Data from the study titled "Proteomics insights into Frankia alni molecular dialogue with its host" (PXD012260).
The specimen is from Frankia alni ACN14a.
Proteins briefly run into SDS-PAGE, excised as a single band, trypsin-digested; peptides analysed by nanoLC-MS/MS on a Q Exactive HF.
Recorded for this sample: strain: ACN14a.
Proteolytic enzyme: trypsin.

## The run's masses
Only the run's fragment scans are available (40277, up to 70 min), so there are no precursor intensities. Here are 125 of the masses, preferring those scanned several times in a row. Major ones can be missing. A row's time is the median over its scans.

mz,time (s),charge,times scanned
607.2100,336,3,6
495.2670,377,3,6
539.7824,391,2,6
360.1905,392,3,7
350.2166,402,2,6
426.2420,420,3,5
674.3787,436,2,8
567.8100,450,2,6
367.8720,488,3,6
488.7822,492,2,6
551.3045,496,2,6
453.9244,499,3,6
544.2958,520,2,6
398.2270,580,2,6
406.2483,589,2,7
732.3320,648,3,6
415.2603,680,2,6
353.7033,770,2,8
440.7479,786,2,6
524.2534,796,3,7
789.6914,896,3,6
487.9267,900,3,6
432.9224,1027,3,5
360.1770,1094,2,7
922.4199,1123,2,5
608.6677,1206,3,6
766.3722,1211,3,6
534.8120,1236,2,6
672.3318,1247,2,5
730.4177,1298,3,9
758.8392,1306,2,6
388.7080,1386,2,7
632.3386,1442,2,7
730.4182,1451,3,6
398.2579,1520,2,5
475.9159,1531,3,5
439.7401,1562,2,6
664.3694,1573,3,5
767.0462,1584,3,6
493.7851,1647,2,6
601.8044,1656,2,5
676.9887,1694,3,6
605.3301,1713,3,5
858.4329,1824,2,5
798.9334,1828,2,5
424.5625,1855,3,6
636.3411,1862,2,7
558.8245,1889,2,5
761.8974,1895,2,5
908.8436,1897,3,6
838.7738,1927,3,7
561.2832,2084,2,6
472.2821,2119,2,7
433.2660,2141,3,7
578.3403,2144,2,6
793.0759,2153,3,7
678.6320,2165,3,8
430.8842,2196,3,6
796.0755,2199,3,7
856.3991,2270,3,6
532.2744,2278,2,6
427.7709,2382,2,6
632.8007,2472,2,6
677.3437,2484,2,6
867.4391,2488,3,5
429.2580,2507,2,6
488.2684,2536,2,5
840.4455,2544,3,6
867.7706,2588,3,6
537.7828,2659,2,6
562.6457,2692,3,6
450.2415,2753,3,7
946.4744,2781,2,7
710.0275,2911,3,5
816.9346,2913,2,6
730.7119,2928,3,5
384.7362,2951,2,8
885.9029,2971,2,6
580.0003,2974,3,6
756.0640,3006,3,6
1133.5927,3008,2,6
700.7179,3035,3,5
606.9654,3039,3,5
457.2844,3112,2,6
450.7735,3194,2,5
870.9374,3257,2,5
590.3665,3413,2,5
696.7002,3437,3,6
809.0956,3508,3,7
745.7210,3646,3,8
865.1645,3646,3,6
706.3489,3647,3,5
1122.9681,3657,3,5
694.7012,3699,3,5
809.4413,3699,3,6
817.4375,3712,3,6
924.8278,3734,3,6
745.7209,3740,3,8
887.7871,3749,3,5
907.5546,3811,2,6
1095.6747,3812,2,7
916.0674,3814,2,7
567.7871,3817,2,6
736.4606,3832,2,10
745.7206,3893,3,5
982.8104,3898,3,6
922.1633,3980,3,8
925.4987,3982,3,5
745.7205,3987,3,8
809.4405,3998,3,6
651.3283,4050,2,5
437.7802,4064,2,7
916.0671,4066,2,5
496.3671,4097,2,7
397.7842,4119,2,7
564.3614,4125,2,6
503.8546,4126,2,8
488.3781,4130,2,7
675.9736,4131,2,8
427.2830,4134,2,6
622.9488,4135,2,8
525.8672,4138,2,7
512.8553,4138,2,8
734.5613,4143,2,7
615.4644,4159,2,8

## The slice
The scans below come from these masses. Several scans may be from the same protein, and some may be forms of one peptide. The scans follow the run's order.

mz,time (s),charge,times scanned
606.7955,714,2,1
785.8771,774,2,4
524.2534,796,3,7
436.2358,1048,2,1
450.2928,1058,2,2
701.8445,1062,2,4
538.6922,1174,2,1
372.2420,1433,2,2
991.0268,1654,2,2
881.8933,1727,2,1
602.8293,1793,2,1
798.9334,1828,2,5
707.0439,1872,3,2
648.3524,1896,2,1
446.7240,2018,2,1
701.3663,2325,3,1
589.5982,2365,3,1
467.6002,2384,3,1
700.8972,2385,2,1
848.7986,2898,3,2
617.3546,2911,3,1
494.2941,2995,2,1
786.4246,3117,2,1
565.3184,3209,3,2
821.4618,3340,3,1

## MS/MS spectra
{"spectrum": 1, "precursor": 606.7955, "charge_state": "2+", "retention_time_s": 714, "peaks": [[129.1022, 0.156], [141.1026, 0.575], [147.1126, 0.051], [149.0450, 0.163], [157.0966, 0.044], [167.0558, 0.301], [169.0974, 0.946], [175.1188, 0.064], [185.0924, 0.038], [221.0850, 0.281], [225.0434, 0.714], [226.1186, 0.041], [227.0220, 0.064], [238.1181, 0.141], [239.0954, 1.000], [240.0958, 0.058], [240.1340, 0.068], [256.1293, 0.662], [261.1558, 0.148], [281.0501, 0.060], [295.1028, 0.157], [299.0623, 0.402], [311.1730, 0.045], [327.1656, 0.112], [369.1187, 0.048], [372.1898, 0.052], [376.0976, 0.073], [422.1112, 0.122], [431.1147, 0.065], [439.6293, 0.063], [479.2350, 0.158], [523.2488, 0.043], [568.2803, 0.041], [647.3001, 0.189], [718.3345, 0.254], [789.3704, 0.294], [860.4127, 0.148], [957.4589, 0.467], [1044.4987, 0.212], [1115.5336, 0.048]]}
Assignments:
y1 147.11
y2 261.16
y6 647.30
y7 718.33
y8 789.37
y9 860.41
y10 957.46
y10(2+) 479.24
y11 1044.50
y12 1115.53
b2 169.10
b3 256.13
y1-H2O 129.10
y3-H2O 372.19
b3-H2O 238.12
a2 141.10
int(SP-CO) 157.10
int(SP) 185.09
int(PAA) 240.13
int(PAAA) 311.17
int(ASPA) 327.17
Proposed sequence: PASPAAAGAEENK [0.99]
From: Large ribosomal subunit protein uL4 (rplD, Q0RRS0)

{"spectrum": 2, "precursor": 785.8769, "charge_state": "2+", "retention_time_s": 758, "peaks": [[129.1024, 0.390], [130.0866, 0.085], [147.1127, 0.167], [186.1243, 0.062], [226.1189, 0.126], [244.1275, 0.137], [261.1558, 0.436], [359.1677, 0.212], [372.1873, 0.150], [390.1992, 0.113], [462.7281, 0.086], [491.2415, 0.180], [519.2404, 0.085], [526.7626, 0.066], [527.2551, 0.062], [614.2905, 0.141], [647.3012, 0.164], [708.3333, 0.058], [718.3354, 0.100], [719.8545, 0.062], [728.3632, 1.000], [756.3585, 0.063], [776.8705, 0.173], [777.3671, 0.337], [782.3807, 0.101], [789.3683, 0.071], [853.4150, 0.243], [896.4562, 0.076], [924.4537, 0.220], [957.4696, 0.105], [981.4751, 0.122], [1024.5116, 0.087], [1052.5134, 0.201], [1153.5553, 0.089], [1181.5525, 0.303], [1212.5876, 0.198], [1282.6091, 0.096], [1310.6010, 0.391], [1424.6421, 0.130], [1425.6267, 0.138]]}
Relative to scan 1, the neutral mass is about 358.16 Da heavier. Shared peaks include that scan's y1, y2, y6, y7, y8 and y10. Moved by the same mass: that scan's b2 to 527.26 (b5 here), b3 to 614.29 (b6 here).
Assignments:
y1 147.11
y2 261.16
y3 390.20
y4 519.24
y6 647.30
y7 718.34
y8 789.37
y10 957.47
y13 1212.59
y15(2+) 728.36
b3 359.17
b5 527.26
b6 614.29
b8 782.38
b9 853.42
b10 924.45
b10(2+) 462.73
b11 981.48
b11(2+) 491.24
b12 1052.51
b12(2+) 526.76
b13 1181.55
b14 1310.60
b15 1424.64
y1-H2O 129.10
y1-NH3 130.09
y2-NH3 244.13
y3-H2O 372.19
y15-NH3(2+) 719.85
a10 896.46
a12 1024.51
a13 1153.56
a14 1282.61
parent-H2O(2+) 776.87
parent-NH3(2+) 777.37
Proposed sequence: DSRPASPAAAGAEENK [0.99]
From: Large ribosomal subunit protein uL4 (rplD, Q0RRS0)

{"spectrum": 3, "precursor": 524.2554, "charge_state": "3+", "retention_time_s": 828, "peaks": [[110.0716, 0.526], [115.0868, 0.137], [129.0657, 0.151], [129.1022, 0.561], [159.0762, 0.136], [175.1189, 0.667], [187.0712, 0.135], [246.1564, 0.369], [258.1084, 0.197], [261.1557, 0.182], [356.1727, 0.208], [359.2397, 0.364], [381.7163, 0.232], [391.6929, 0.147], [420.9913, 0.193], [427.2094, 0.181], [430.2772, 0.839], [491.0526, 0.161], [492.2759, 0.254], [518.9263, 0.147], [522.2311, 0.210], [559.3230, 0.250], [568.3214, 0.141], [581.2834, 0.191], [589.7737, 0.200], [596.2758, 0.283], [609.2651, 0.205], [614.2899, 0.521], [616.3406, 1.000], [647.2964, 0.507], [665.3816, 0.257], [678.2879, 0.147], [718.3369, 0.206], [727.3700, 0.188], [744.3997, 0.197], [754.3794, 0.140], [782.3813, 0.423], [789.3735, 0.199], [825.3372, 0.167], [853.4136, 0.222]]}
The same neutral mass as scan 2, in a different charge state. Recurring here: scan 2's b6, b8, b9, y2, y6, y7 and y8.
Assignments:
y2 261.16
y6 647.30
y7 718.34
y8 789.37
b6 614.29
b7(2+) 356.17
b8 782.38
b8(2+) 391.69
b9 853.41
b9(2+) 427.21
y1-H2O 129.10
b6-H2O 596.28
a8 754.38
int(GAE) 258.11
Proposed sequence: DSRPASPAAAGAEENK [0.90]
From: Large ribosomal subunit protein uL4 (rplD, Q0RRS0)

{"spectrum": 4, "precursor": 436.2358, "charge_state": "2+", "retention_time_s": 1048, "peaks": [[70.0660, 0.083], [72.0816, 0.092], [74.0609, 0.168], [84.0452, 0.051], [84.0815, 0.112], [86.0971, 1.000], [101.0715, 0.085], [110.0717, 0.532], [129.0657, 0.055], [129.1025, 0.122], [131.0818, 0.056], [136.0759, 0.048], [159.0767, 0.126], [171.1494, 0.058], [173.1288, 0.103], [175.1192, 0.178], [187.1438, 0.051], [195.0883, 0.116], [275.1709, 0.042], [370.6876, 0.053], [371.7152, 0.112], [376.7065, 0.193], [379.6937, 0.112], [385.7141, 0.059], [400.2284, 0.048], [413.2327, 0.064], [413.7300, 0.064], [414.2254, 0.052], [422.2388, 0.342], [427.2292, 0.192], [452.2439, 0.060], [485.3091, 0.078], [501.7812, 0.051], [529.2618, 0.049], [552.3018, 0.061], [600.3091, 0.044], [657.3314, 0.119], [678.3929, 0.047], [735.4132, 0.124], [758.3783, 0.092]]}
Assignments:
y1 175.12
b5 529.26
parent-H2O(2+) 427.23
imm. P 70.07
imm. T 74.06
imm. K-NH3 84.08
Proposed sequence: KDTSPPAR [0.45]
From: Glycosyl transferase (FRAAL3934, Q0RIT8), if the peptide is right

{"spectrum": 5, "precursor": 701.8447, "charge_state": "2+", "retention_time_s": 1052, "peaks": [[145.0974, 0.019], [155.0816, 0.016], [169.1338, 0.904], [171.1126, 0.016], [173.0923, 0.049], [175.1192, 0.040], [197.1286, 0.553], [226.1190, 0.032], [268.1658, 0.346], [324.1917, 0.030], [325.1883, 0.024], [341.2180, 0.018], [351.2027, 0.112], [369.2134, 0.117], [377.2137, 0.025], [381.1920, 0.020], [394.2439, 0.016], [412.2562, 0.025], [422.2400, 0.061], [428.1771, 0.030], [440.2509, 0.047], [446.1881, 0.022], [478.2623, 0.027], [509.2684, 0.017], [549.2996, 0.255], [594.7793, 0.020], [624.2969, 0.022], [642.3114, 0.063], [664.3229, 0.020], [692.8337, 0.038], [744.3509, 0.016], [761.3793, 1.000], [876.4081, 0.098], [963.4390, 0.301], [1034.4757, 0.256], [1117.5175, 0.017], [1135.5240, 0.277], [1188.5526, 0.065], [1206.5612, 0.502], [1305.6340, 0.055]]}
Assignments:
y1 175.12
y3 377.21
y4 478.26
y5 549.30
y6 664.32
y7 761.38
y7(2+) 381.19
y8 876.41
y9 963.44
y10 1034.48
y11 1135.52
y12 1206.56
y13 1305.63
b2 197.13
b3 268.17
b4 369.21
b5 440.25
b7 642.31
y7-NH3 744.35
y11-H2O 1117.52
y12-H2O 1188.55
y12-H2O(2+) 594.78
b4-H2O 351.20
b5-H2O 422.24
b6-H2O 509.27
b7-H2O 624.30
a2 169.13
a4 341.22
a5 412.26
parent-H2O(2+) 692.83
int(AT-CO) 145.10
int(AT-H2O) 155.08
int(VA) 171.11
int(AT) 173.09
Proposed sequence: PVATASDPDATTTR [0.99]
From: Large ribosomal subunit protein uL4 (rplD, Q0RRS0)

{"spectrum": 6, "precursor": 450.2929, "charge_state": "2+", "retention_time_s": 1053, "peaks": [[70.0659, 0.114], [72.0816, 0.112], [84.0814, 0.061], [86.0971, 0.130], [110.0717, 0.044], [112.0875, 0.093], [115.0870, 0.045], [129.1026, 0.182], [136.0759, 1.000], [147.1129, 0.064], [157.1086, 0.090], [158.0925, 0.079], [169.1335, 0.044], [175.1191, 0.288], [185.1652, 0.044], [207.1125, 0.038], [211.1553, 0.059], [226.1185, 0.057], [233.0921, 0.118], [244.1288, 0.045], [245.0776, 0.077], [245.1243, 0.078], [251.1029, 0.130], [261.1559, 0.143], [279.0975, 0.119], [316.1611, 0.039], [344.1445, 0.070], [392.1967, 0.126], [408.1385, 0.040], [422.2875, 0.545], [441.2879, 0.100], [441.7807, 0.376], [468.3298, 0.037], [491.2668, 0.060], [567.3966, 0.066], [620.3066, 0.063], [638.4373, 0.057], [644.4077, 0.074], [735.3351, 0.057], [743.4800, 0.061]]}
Assignments:
y1 175.12
y6 644.41
y7 743.48
b4 468.33
b5 567.40
b6 638.44
y1-H2O 157.11
y1-NH3 158.09
y2-NH3 245.12
y3-NH3 316.16
parent-H2O(2+) 441.29
parent-NH3(2+) 441.78
imm. V 72.08
imm. L/I 86.10
imm. R-NH3 112.09
Proposed sequence: RVLVVASR [0.99]
From: Large ribosomal subunit protein uL4 (rplD, Q0RRS0)
Probable co-eluting peptide: YDEVMNK (2+), giving y1 147.11, y2 261.16, b2 279.10, y3 392.20, b3 408.14, y4 491.27, y5 620.31, y6 735.34

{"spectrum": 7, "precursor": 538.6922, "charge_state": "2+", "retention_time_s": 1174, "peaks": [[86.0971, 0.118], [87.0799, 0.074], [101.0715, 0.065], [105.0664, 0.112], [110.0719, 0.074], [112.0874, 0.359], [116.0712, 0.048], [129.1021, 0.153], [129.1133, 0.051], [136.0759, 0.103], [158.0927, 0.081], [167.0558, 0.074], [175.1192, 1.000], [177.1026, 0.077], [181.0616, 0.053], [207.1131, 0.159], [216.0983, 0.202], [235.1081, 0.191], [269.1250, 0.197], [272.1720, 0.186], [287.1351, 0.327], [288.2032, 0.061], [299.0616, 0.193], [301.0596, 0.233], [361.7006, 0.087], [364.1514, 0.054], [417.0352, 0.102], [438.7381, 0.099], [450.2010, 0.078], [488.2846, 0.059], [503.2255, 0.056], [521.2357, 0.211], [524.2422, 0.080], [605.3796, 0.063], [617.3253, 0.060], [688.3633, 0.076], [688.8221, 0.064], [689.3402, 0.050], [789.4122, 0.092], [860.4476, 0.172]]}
Assignments: -
Proposed sequence: unknown
Part of the spectrum fits: SQATAEAELR (2+), giving y1 175.12, b2 216.10, b3 287.14, y2 288.20, y4 488.28, y5 617.33, y6 688.36, y7 789.41, y8 860.45

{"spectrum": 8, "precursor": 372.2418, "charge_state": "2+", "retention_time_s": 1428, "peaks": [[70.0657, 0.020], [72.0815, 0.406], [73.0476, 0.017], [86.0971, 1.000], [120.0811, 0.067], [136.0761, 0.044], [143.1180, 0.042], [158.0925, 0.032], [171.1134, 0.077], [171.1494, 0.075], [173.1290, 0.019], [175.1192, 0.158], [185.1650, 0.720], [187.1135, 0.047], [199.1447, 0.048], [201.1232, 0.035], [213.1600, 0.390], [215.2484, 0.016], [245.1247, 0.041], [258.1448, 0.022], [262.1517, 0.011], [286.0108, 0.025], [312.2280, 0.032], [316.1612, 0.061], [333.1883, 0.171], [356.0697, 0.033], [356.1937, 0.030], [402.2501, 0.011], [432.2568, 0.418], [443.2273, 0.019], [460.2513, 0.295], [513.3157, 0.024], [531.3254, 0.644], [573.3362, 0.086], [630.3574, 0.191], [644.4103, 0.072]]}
Against scan 6, the neutral mass is about 156.10 Da lighter. Recurring here: that scan's y1 and y6. Shifted by that mass: that scan's b4 to 312.23 (b3 here).
Assignments:
y1 175.12
y2 262.15
y3 333.19
y4 432.26
y5 531.33
y6 644.41
b2 213.16
b3 312.23
y1-NH3 158.09
y2-NH3 245.12
y3-NH3 316.16
y5-H2O 513.32
a2 185.17
int(VA-CO) 143.12
int(VA) 171.11
int(VV-CO) 171.15
int(VV) 199.14
int(VAS) 258.14
imm. V 72.08
imm. L/I 86.10
Proposed sequence: VLVVASR [0.99]
From: Large ribosomal subunit protein uL4 (rplD, Q0RRS0)

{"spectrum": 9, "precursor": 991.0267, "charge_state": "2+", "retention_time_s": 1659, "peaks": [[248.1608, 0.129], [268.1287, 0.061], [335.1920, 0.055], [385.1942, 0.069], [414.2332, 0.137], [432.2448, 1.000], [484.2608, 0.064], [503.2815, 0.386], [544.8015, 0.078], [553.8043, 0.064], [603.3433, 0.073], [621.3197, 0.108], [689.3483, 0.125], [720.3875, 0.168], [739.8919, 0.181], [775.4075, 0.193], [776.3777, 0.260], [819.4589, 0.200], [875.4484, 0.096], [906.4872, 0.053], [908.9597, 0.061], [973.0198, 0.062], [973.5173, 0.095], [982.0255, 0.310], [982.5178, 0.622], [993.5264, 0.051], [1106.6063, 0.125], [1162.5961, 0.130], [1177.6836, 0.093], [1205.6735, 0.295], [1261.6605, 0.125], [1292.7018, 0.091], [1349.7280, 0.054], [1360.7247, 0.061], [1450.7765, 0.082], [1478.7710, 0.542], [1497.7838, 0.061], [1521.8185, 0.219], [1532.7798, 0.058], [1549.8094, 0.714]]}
Assignments:
y2 248.16
y3 335.19
y4 432.24
y5 503.28
y7 689.35
y8 776.38
y9 875.45
y12 1162.60
y13 1261.66
y14 1360.72
y15 1497.78
b3 385.19
b4 484.26
b5 621.32
b6 720.39
b7 819.46
b8 906.49
b9 993.53
b10 1106.61
b10(2+) 553.80
b11 1205.67
b11(2+) 603.34
b12 1292.70
b13 1349.73
b14 1478.77
b14(2+) 739.89
b15 1549.81
b15(2+) 775.41
y4-H2O 414.23
b10-H2O(2+) 544.80
b15-NH3 1532.78
b18-H2O(2+) 908.96
a11 1177.68
a14 1450.78
a15 1521.82
parent-H2O(2+) 982.03
parent-NH3(2+) 982.52
Proposed sequence: NNRVHVVSSLVSGEAPSTK [0.99]
From: Large ribosomal subunit protein uL4 (rplD, Q0RRS0)

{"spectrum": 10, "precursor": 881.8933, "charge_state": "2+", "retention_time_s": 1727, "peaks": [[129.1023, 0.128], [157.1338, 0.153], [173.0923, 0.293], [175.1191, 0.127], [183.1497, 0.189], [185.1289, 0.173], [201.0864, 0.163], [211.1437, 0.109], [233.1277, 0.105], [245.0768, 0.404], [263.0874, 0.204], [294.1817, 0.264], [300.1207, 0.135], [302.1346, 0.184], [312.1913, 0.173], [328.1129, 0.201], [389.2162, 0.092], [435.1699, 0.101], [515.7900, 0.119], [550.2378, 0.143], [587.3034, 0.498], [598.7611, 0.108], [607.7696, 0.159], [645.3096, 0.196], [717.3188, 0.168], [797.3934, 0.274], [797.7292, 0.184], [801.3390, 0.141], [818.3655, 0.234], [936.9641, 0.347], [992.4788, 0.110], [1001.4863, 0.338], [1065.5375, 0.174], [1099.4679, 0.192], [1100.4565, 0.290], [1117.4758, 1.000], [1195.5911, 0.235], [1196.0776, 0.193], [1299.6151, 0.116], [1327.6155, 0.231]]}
Assignments: -
Proposed sequence: none found

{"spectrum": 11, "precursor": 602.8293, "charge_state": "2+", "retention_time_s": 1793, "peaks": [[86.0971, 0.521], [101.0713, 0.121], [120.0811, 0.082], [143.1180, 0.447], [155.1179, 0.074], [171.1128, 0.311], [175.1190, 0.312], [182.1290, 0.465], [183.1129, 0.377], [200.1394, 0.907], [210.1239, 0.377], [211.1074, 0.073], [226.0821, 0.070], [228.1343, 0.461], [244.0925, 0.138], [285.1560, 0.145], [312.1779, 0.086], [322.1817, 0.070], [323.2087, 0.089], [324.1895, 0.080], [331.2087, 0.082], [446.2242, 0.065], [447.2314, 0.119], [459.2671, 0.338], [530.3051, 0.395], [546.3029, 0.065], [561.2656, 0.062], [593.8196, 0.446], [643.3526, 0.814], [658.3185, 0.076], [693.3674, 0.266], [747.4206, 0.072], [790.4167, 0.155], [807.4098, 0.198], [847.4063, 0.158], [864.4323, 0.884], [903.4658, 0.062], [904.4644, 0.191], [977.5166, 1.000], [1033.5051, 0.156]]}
Assignments:
y1 175.12
y3 331.21
y5 459.27
y6 530.31
y7 693.37
y8 807.41
y9 864.43
y10 977.52
b2 228.13
y9-NH3 847.41
b2-H2O 210.12
b2-NH3 211.11
b3-H2O 323.21
b3-NH3 324.19
b6-NH3 658.32
a1 101.07
a2 200.14
parent-H2O(2+) 593.82
int(IGN) 285.16
imm. L/I 86.10
Proposed sequence: QVIGNYAGAGVR [0.90]
From: Methylenetetrahydrofolate reductase (metF, Q0RNS4)
Probable co-eluting peptide: AVENFPVSGQR (2+), giving b2 171.11, y4 447.23, y5 546.30, b5 561.27, y6 643.35, y7 790.42, y8 904.46, y9 1033.51

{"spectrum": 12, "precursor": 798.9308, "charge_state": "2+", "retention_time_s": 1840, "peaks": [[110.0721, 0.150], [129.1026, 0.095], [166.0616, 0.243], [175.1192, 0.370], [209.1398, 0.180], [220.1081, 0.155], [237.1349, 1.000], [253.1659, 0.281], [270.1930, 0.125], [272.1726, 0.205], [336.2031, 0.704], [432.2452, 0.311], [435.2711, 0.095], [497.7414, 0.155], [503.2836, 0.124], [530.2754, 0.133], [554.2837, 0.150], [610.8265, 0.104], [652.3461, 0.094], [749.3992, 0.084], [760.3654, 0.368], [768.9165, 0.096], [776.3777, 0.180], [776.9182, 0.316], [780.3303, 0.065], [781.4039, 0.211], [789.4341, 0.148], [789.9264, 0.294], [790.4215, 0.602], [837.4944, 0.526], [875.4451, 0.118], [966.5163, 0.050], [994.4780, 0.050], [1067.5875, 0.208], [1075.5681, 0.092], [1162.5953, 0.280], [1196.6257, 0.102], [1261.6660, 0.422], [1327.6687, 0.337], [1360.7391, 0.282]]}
Relative to scan 9, this peptide measures about 384.19 Da lighter. Recurring here: scan 9's y4, y5, y8, y9, y12, y13 and y14. Moved by the same mass: that scan's b5 to 237.13 (b2 here), b6 to 336.20 (b3 here), b7 to 435.27 (b4 here).
Assignments:
y4 432.25
y5 503.28
y8 776.38
y9 875.45
y11 1075.57
y12 1162.60
y13 1261.67
y14 1360.74
y15(2+) 749.40
b2 237.13
b3 336.20
b4 435.27
y1-H2O 129.10
a2 209.14
parent-H2O(2+) 789.93
parent-NH3(2+) 790.42
imm. H 110.07
Proposed sequence: VHVVSSLVSGEAPSTK [0.99]
From: Large ribosomal subunit protein uL4 (rplD, Q0RRS0)

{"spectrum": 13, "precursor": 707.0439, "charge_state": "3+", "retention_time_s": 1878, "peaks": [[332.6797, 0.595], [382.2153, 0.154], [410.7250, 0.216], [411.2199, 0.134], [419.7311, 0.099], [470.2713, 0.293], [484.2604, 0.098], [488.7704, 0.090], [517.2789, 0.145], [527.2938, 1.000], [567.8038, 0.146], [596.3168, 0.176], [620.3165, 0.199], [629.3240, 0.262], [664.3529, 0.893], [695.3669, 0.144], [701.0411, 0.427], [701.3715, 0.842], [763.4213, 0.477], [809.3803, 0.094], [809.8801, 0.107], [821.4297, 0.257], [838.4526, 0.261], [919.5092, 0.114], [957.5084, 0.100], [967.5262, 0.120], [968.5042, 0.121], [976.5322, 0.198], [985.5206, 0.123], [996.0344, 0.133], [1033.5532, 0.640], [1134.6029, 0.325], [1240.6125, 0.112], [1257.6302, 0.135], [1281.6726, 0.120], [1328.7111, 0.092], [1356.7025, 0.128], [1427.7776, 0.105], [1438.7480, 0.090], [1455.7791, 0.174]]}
Assignments:
y4 470.27
y5 527.29
y6 664.35
y6(2+) 332.68
y7 763.42
y7(2+) 382.22
y9 919.51
y10 976.53
y10(2+) 488.77
y11 1033.55
y11(2+) 517.28
y12 1134.60
y12(2+) 567.80
y13 1281.67
y19(2+) 967.53
y20(2+) 996.03
b8 838.45
b8(2+) 419.73
b9 985.52
b13 1257.63
b13(2+) 629.32
b14 1356.70
b15 1455.78
b6-NH3 596.32
b8-NH3 821.43
b8-H2O(2+) 410.73
b8-NH3(2+) 411.22
b9-NH3 968.50
b9-H2O(2+) 484.26
b13-NH3 1240.61
b13-H2O(2+) 620.32
b15-NH3 1438.75
a14 1328.71
a15 1427.78
parent-H2O(3+) 701.04
parent-NH3(3+) 701.37
Proposed sequence: QGSLRAPQFTGGGVVHGPTPR [0.99]
From: Large ribosomal subunit protein uL4 (rplD, Q0RRS0)

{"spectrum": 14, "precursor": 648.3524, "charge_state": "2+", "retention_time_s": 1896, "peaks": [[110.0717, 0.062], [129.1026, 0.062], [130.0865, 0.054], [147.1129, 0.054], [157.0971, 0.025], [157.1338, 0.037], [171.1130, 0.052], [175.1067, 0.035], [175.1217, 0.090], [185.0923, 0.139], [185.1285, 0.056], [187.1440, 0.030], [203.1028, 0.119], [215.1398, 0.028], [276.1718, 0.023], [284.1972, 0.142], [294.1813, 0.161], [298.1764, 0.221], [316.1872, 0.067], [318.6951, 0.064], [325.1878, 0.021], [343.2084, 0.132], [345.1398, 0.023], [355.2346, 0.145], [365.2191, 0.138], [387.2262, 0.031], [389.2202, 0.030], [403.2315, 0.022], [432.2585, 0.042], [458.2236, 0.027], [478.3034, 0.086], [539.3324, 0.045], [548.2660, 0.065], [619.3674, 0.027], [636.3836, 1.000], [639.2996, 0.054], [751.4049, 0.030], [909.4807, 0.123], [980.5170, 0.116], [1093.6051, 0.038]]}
Assignments:
y1 175.12
y3 343.21
y5 539.33
y6 636.38
y6(2+) 318.70
y7 751.40
y9 909.48
y10 980.52
y11 1093.61
b2 203.10
b3 316.19
b4 387.23
b2-H2O 185.09
b3-H2O 298.18
a2 175.11
int(LA-CO) 157.13
int(LA) 185.13
int(TL-CO) 187.14
int(TL) 215.14
int(PPV) 294.18
int(AGTD) 345.14
int(PVPA) 365.22
Proposed sequence: TTLAGTDPPVPAR [0.99]
From: Uncharacterized protein (FRAAL1562, Q0RQF8)

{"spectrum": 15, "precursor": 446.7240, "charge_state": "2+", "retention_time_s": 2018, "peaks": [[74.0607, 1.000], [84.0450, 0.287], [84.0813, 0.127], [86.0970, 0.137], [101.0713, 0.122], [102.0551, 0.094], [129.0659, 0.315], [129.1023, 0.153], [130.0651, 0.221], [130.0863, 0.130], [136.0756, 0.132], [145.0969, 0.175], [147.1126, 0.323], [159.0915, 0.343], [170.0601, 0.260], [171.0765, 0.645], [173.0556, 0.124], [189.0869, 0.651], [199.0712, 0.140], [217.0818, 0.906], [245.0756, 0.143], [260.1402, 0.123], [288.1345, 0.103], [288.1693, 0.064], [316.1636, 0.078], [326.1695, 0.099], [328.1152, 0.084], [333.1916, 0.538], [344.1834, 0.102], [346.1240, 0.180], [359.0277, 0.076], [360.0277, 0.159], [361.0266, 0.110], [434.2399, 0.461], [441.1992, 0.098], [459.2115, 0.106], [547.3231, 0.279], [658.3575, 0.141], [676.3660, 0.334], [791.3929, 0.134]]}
Assignments:
y1 147.11
y2 333.19
y3 434.24
y4 547.32
y5 676.37
y6 791.39
b2 217.08
b3 346.12
b4 459.21
y1-H2O 129.10
y1-NH3 130.09
y2-NH3 316.16
y5-H2O 658.36
b2-H2O 199.07
b3-H2O 328.12
b4-H2O 441.20
a1 74.06
a2 189.09
int(DE) 245.08
int(TW-CO) 260.14
int(TW) 288.13
int(ELT-H2O) 326.17
int(ELT) 344.18
imm. E-H2O 84.05
imm. K-NH3 84.08
imm. L/I 86.10
imm. E 102.06
imm. W 159.09
Proposed sequence: TDELTWK [0.99]
From: Large ribosomal subunit protein uL4 (rplD, Q0RRS0)

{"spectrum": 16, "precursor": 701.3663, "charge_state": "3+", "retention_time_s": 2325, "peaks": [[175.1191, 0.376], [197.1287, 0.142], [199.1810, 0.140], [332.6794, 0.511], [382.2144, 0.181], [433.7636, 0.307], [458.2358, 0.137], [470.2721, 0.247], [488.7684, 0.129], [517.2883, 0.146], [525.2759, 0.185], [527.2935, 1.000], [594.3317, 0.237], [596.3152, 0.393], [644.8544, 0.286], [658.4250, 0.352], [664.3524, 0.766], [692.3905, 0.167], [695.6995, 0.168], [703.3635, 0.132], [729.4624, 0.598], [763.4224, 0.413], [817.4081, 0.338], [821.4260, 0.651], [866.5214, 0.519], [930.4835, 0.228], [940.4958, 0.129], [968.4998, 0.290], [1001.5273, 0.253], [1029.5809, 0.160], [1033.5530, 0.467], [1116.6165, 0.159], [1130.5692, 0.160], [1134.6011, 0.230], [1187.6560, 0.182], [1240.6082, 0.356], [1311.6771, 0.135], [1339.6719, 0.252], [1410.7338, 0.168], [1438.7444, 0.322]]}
Against scan 13, this peptide measures about 17.03 Da lighter. Recurring here: scan 13's y5, y6, y6(2+), y7, y7(2+), y10(2+), y11 and y12. Moved by the same mass: scan 13's b8 to 821.43, b9 to 968.50, b13 to 1240.61, b14 to 1339.67, b15 to 1438.74.
Assignments:
y1 175.12
y4 470.27
y5 527.29
y6 664.35
y6(2+) 332.68
y7 763.42
y7(2+) 382.21
y10(2+) 488.77
y11 1033.55
y12 1134.60
b5 525.28
b6 596.32
b8 821.43
b9 968.50
b13 1240.61
b14 1339.67
b15 1438.74
a9 940.50
a14 1311.68
Proposed sequence: (pyro)-QGSLRAPQFTGGGVVHGPTPR [0.99]
From: Large ribosomal subunit protein uL4 (rplD, Q0RRS0)
Probable co-eluting peptide: ITASYHAGVLTLR (2+), giving y6 658.43, y7 729.46, y8 866.52, y9 1029.58, y10 1116.62, y11 1187.66

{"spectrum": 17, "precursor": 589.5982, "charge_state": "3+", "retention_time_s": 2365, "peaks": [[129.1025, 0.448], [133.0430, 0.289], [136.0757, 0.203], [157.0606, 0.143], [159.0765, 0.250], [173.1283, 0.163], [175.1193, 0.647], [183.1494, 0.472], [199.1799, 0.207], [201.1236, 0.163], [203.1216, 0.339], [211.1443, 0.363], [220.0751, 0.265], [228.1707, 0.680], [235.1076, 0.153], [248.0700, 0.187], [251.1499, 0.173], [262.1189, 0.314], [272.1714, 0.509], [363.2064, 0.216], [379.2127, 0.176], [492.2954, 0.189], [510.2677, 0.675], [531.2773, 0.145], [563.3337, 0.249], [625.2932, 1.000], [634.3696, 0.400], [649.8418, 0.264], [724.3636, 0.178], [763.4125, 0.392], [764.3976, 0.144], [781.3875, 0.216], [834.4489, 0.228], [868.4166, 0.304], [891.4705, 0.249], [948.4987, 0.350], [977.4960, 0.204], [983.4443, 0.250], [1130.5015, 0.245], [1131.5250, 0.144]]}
Assignments:
y1 175.12
y4 510.27
y5 625.29
y6 724.36
y7 781.39
y8 868.42
y9 983.44
b2 248.07
a1 133.04
a2 220.08
Proposed sequence: C(cam)SFNKFDSGVDFSTR [0.99]
From: Uncharacterized protein (FRAAL1562, Q0RQF8)

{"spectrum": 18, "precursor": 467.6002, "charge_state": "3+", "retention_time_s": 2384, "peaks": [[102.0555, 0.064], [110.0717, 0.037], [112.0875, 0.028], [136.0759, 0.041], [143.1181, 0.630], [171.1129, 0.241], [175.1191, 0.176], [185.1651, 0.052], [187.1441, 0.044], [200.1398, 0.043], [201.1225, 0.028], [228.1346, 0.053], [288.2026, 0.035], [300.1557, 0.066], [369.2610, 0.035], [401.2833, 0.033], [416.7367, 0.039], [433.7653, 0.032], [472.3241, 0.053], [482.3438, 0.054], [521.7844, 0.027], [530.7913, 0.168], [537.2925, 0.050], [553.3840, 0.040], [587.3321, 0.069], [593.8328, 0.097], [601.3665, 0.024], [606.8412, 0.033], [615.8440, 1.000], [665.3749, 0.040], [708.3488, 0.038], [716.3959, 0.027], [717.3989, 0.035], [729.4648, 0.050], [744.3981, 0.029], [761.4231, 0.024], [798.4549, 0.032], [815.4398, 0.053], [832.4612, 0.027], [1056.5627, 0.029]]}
Assignments:
y1 175.12
y6 761.42
y7 832.46
y7(2+) 416.74
y9(2+) 530.79
y10(2+) 587.33
y11(2+) 615.84
y12(2+) 665.37
b2 171.11
b3 228.13
y6-NH3 744.40
y7-NH3 815.44
y9-H2O(2+) 521.78
y11-H2O(2+) 606.84
a2 143.12
a3 200.14
int(LS) 201.12
int(GLE) 300.16
imm. E 102.06
imm. R-NH3 112.09
Proposed sequence: AVGLEVATELSRR [0.99]
From: Methylenetetrahydrofolate reductase (metF, Q0RNS4)
Probable co-eluting peptide: RVLIAEDEALIR (3+), giving y2 288.20, b3 369.26, y4 472.32, b4 482.34, b5 553.38, y5 601.37, y6 716.40

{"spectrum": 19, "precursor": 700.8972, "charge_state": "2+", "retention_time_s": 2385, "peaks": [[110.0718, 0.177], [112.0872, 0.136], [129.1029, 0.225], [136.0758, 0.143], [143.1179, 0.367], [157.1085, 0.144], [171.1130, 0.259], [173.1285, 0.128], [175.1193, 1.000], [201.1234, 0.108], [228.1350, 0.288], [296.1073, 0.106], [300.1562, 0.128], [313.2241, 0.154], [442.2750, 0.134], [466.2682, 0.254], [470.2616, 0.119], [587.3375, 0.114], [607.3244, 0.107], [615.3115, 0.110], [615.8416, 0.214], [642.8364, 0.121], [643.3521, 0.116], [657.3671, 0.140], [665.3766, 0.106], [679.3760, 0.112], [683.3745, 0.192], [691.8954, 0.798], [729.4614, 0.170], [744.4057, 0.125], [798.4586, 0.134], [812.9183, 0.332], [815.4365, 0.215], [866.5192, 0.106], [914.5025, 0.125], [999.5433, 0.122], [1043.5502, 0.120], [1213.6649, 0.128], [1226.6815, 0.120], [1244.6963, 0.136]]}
The same neutral mass as scan 18, in a different charge state and at about the same time. The peaks in common include that scan's b2, b3, y1, y10(2+), y11(2+) and y12(2+).
Assignments:
y1 175.12
y8(2+) 466.27
y10(2+) 587.34
y11(2+) 615.84
y12(2+) 665.38
b2 171.11
b3 228.14
b5 470.26
b12 1226.68
y1-H2O 157.11
y5-NH3 643.35
y6-NH3 744.41
y7-NH3 815.44
y8-NH3 914.50
y9-NH3 1043.55
y11-NH3 1213.66
y11-NH3(2+) 607.32
a2 143.12
parent-H2O(2+) 691.90
int(LS-CO) 173.13
int(LS) 201.12
int(GLE) 300.16
imm. R-NH3 112.09
Proposed sequence: AVGLEVATELSRR [0.90]
From: Methylenetetrahydrofolate reductase (metF, Q0RNS4)

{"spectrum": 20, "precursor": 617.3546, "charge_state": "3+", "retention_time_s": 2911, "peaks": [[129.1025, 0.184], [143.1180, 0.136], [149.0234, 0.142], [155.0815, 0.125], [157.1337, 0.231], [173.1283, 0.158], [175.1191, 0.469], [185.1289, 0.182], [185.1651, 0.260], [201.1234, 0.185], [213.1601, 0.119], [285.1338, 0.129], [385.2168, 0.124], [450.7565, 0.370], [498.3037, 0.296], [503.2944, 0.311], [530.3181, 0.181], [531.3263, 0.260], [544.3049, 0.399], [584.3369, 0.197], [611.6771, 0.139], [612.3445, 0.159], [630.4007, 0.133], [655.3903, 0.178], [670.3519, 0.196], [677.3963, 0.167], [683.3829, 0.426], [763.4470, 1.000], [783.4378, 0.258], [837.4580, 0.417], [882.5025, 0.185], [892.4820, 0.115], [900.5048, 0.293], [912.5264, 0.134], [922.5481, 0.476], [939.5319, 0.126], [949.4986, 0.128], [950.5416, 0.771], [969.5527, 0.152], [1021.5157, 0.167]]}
Assignments:
y1 175.12
y4 503.29
y6 763.45
y7 900.50
y7(2+) 450.76
y10(2+) 584.34
b4 498.30
b6 612.34
b7 683.38
b9 837.46
b10 950.54
b11(2+) 544.30
y3-NH3 385.22
y7-H2O 882.50
a7 655.39
a10 922.55
parent-NH3(3+) 611.68
int(PG) 155.08
int(HF) 285.13
Proposed sequence: RLLDGGAPGLHFITLNR [0.90]
From: Methylenetetrahydrofolate reductase (metF, Q0RNS4)

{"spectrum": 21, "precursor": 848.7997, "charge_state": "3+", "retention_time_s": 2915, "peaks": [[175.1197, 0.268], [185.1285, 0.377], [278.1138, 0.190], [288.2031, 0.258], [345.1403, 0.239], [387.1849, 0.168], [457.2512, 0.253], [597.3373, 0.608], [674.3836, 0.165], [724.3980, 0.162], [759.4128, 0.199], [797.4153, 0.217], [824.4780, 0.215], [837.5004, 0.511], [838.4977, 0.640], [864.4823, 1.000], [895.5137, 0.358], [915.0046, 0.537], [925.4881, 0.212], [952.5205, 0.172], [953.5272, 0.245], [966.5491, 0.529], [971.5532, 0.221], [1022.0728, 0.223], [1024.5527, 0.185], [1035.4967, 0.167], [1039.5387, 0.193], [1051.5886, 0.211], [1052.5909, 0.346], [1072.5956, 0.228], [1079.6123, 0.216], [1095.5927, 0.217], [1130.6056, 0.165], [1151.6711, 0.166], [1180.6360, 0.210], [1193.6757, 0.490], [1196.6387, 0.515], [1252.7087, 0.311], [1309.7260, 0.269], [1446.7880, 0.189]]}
Assignments:
y1 175.12
y2 288.20
y6 674.38
y8 925.49
y9 1024.55
y10 1095.59
y11 1196.64
y12 1309.73
y13 1446.79
y14(2+) 759.41
y16(2+) 864.48
y17(2+) 915.00
y18(2+) 971.55
y19(2+) 1022.07
y20(2+) 1072.60
y22(2+) 1180.64
b2 185.13
int(SVAE) 387.18
Proposed sequence: IATDTTLTPIAHLTAVNHSVAELR [0.99]
From: Methylenetetrahydrofolate reductase (metF, Q0RNS4)

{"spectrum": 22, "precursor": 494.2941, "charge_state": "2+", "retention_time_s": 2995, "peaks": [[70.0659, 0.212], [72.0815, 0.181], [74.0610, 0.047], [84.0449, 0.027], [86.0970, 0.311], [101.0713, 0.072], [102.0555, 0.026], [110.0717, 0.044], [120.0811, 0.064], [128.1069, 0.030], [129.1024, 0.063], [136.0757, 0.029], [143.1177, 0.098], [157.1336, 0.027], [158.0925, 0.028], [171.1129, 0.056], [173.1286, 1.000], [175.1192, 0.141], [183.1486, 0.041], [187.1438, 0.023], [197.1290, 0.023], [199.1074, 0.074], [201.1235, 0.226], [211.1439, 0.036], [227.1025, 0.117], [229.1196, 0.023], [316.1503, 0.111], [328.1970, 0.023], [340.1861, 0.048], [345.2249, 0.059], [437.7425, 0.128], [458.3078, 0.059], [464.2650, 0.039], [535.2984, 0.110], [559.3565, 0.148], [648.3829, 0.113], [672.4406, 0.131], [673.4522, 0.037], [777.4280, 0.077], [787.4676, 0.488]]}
Assignments: -
Proposed sequence: unknown

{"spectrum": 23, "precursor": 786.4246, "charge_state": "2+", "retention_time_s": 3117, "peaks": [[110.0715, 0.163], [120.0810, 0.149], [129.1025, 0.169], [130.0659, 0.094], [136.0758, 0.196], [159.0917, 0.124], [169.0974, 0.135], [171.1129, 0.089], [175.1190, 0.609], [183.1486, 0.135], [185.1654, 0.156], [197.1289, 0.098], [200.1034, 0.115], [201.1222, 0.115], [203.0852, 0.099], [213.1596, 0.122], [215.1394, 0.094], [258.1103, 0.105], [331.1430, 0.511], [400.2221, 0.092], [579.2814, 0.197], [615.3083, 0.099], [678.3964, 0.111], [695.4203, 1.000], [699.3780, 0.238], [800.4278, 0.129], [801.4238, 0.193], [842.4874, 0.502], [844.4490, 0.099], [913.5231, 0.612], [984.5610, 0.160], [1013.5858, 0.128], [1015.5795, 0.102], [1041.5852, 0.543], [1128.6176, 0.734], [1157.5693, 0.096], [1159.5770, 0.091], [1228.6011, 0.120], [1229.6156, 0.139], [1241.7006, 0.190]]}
Assignments:
y1 175.12
y7 695.42
y8 842.49
y9 913.52
y10 984.56
y11 1041.59
y12 1128.62
y13 1241.70
b2 203.09
b3 331.14
y7-NH3 678.40
int(PA) 169.10
int(AQ) 200.10
int(LS) 201.12
int(AQLS) 400.22
imm. F 120.08
Proposed sequence: MAQLSGAAFPPALAAR [0.99]
From: Methylenetetrahydrofolate reductase (metF, Q0RNS4)

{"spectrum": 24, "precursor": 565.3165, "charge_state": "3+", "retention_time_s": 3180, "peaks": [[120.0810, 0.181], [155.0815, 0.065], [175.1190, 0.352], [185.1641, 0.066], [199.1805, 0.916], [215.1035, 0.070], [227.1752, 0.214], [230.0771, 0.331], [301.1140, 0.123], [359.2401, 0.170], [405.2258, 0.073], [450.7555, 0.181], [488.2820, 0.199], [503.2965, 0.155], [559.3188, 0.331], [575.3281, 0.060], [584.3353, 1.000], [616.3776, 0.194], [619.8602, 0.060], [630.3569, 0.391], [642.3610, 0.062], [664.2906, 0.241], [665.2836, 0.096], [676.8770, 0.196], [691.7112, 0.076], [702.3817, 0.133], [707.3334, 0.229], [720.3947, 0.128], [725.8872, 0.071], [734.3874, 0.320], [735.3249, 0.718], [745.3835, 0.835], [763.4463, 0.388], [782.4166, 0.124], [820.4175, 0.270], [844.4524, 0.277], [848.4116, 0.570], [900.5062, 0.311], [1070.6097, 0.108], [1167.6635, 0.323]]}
Against scan 20, this peptide measures about 156.11 Da lighter. The peaks in common include that scan's y1, y4, y6, y7, y7(2+) and y10(2+).
Assignments:
y1 175.12
y4 503.30
y5 616.38
y6 763.45
y7 900.51
y7(2+) 450.76
y9 1070.61
y10 1167.66
y10(2+) 584.34
y11(2+) 619.86
y13(2+) 676.88
y14(2+) 734.39
b2 227.18
y10-H2O(2+) 575.33
y15-NH3(2+) 782.42
a2 199.18
parent-H2O(3+) 559.32
int(PG) 155.08
int(DGG) 230.08
int(DGGA) 301.11
int(PGLH) 405.23
imm. F 120.08
Proposed sequence: LLDGGAPGLHFITLNR [0.99]
From: Methylenetetrahydrofolate reductase (metF, Q0RNS4)
Probable co-eluting peptide: RMSMTGALVDAAEALR (3+), giving y3 359.24, y4 488.28, y6 630.36, b6 664.29, b7 735.32, y7 745.38, y8 844.45, b8 848.41

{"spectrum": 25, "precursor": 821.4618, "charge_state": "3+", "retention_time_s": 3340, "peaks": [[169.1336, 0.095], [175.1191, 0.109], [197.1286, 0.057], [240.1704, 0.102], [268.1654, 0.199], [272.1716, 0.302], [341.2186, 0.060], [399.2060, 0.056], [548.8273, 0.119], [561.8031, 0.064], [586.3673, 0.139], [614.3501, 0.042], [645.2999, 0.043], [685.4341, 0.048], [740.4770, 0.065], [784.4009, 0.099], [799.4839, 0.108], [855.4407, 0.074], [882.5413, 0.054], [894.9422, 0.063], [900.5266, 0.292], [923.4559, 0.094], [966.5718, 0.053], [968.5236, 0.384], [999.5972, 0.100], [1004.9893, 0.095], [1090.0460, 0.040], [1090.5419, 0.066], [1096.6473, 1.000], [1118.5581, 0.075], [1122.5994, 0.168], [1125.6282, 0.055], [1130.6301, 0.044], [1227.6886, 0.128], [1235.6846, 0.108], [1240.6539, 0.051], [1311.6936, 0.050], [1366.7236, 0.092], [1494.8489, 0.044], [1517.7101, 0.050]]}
Assignments:
y1 175.12
y5 586.37
y6 685.43
y7 799.48
y8 900.53
y9 999.60
y10 1096.65
y10(2+) 548.83
y11 1227.69
y11(2+) 614.35
y14 1494.85
b6 645.30
b8 855.44
b9 968.52
b11 1122.60
b11(2+) 561.80
b12 1235.68
b13 1366.72
y21-H2O(2+) 1130.63
int(PV-CO) 169.13
int(PV) 197.13
int(IPG) 268.17
int(PGIM) 399.21
Proposed sequence: ALGC(cam)DKPIIPGIMPVTNVAQIVR [0.99]
From: Methylenetetrahydrofolate reductase (metF, Q0RNS4)
Probable co-eluting peptide: LGIGIYGPADGHADGADAAPIELLR (3+), giving b4 341.22, y8 882.54, y11 1125.63, y12 1240.65, y13 1311.69

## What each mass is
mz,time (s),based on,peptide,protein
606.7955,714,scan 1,PASPAAAGAEENK,rplD
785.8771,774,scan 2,DSRPASPAAAGAEENK,rplD
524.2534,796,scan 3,DSRPASPAAAGAEENK,rplD
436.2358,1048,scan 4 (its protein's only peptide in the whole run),KDTSPPAR (only a guess),"Glycosyl transferase (Q0RIT8), if the peptide is right (rests on one peptide)"
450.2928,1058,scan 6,RVLVVASR,rplD
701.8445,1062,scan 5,PVATASDPDATTTR,rplD
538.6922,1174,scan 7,no label,-
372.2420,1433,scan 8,VLVVASR,rplD
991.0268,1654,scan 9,NNRVHVVSSLVSGEAPSTK,rplD
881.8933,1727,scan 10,no label,-
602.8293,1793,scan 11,QVIGNYAGAGVR,metF
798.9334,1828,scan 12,VHVVSSLVSGEAPSTK,rplD
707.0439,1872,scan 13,QGSLRAPQFTGGGVVHGPTPR,rplD
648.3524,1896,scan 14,TTLAGTDPPVPAR,Uncharacterized protein (Q0RQF8)
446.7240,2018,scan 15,TDELTWK,rplD
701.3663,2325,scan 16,(pyro)-QGSLRAPQFTGGGVVHGPTPR,rplD
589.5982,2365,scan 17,C(cam)SFNKFDSGVDFSTR,Uncharacterized protein (Q0RQF8)
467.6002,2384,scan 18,AVGLEVATELSRR,metF
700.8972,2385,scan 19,AVGLEVATELSRR,metF
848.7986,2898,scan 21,IATDTTLTPIAHLTAVNHSVAELR,metF
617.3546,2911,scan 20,RLLDGGAPGLHFITLNR,metF
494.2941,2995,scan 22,no label,-
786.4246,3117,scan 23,MAQLSGAAFPPALAAR,metF
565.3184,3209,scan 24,LLDGGAPGLHFITLNR,metF
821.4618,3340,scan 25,ALGC(cam)DKPIIPGIMPVTNVAQIVR,metF

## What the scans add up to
- Scans 1, 2, 3, 5, 6, 8, 9, 12, 13, 15 and 16: 9 peptides of Large ribosomal subunit protein uL4 (rplD, Q0RRS0). These scans cover residues 3-16, 89-109, 134-152, 166-180 and 221-236 of its 236 residues.
- Scans 11, 18, 19, 20, 21, 23, 24 and 25: 7 peptides of Methylenetetrahydrofolate reductase (metF, Q0RNS4). These scans cover residues 64-99, 194-232 and 245-273 of its 285 residues.
- Scans 14 and 17: 2 peptides of Uncharacterized protein (FRAAL1562, Q0RQF8). These scans cover residues 126-138 and 298-312 of its 348 residues.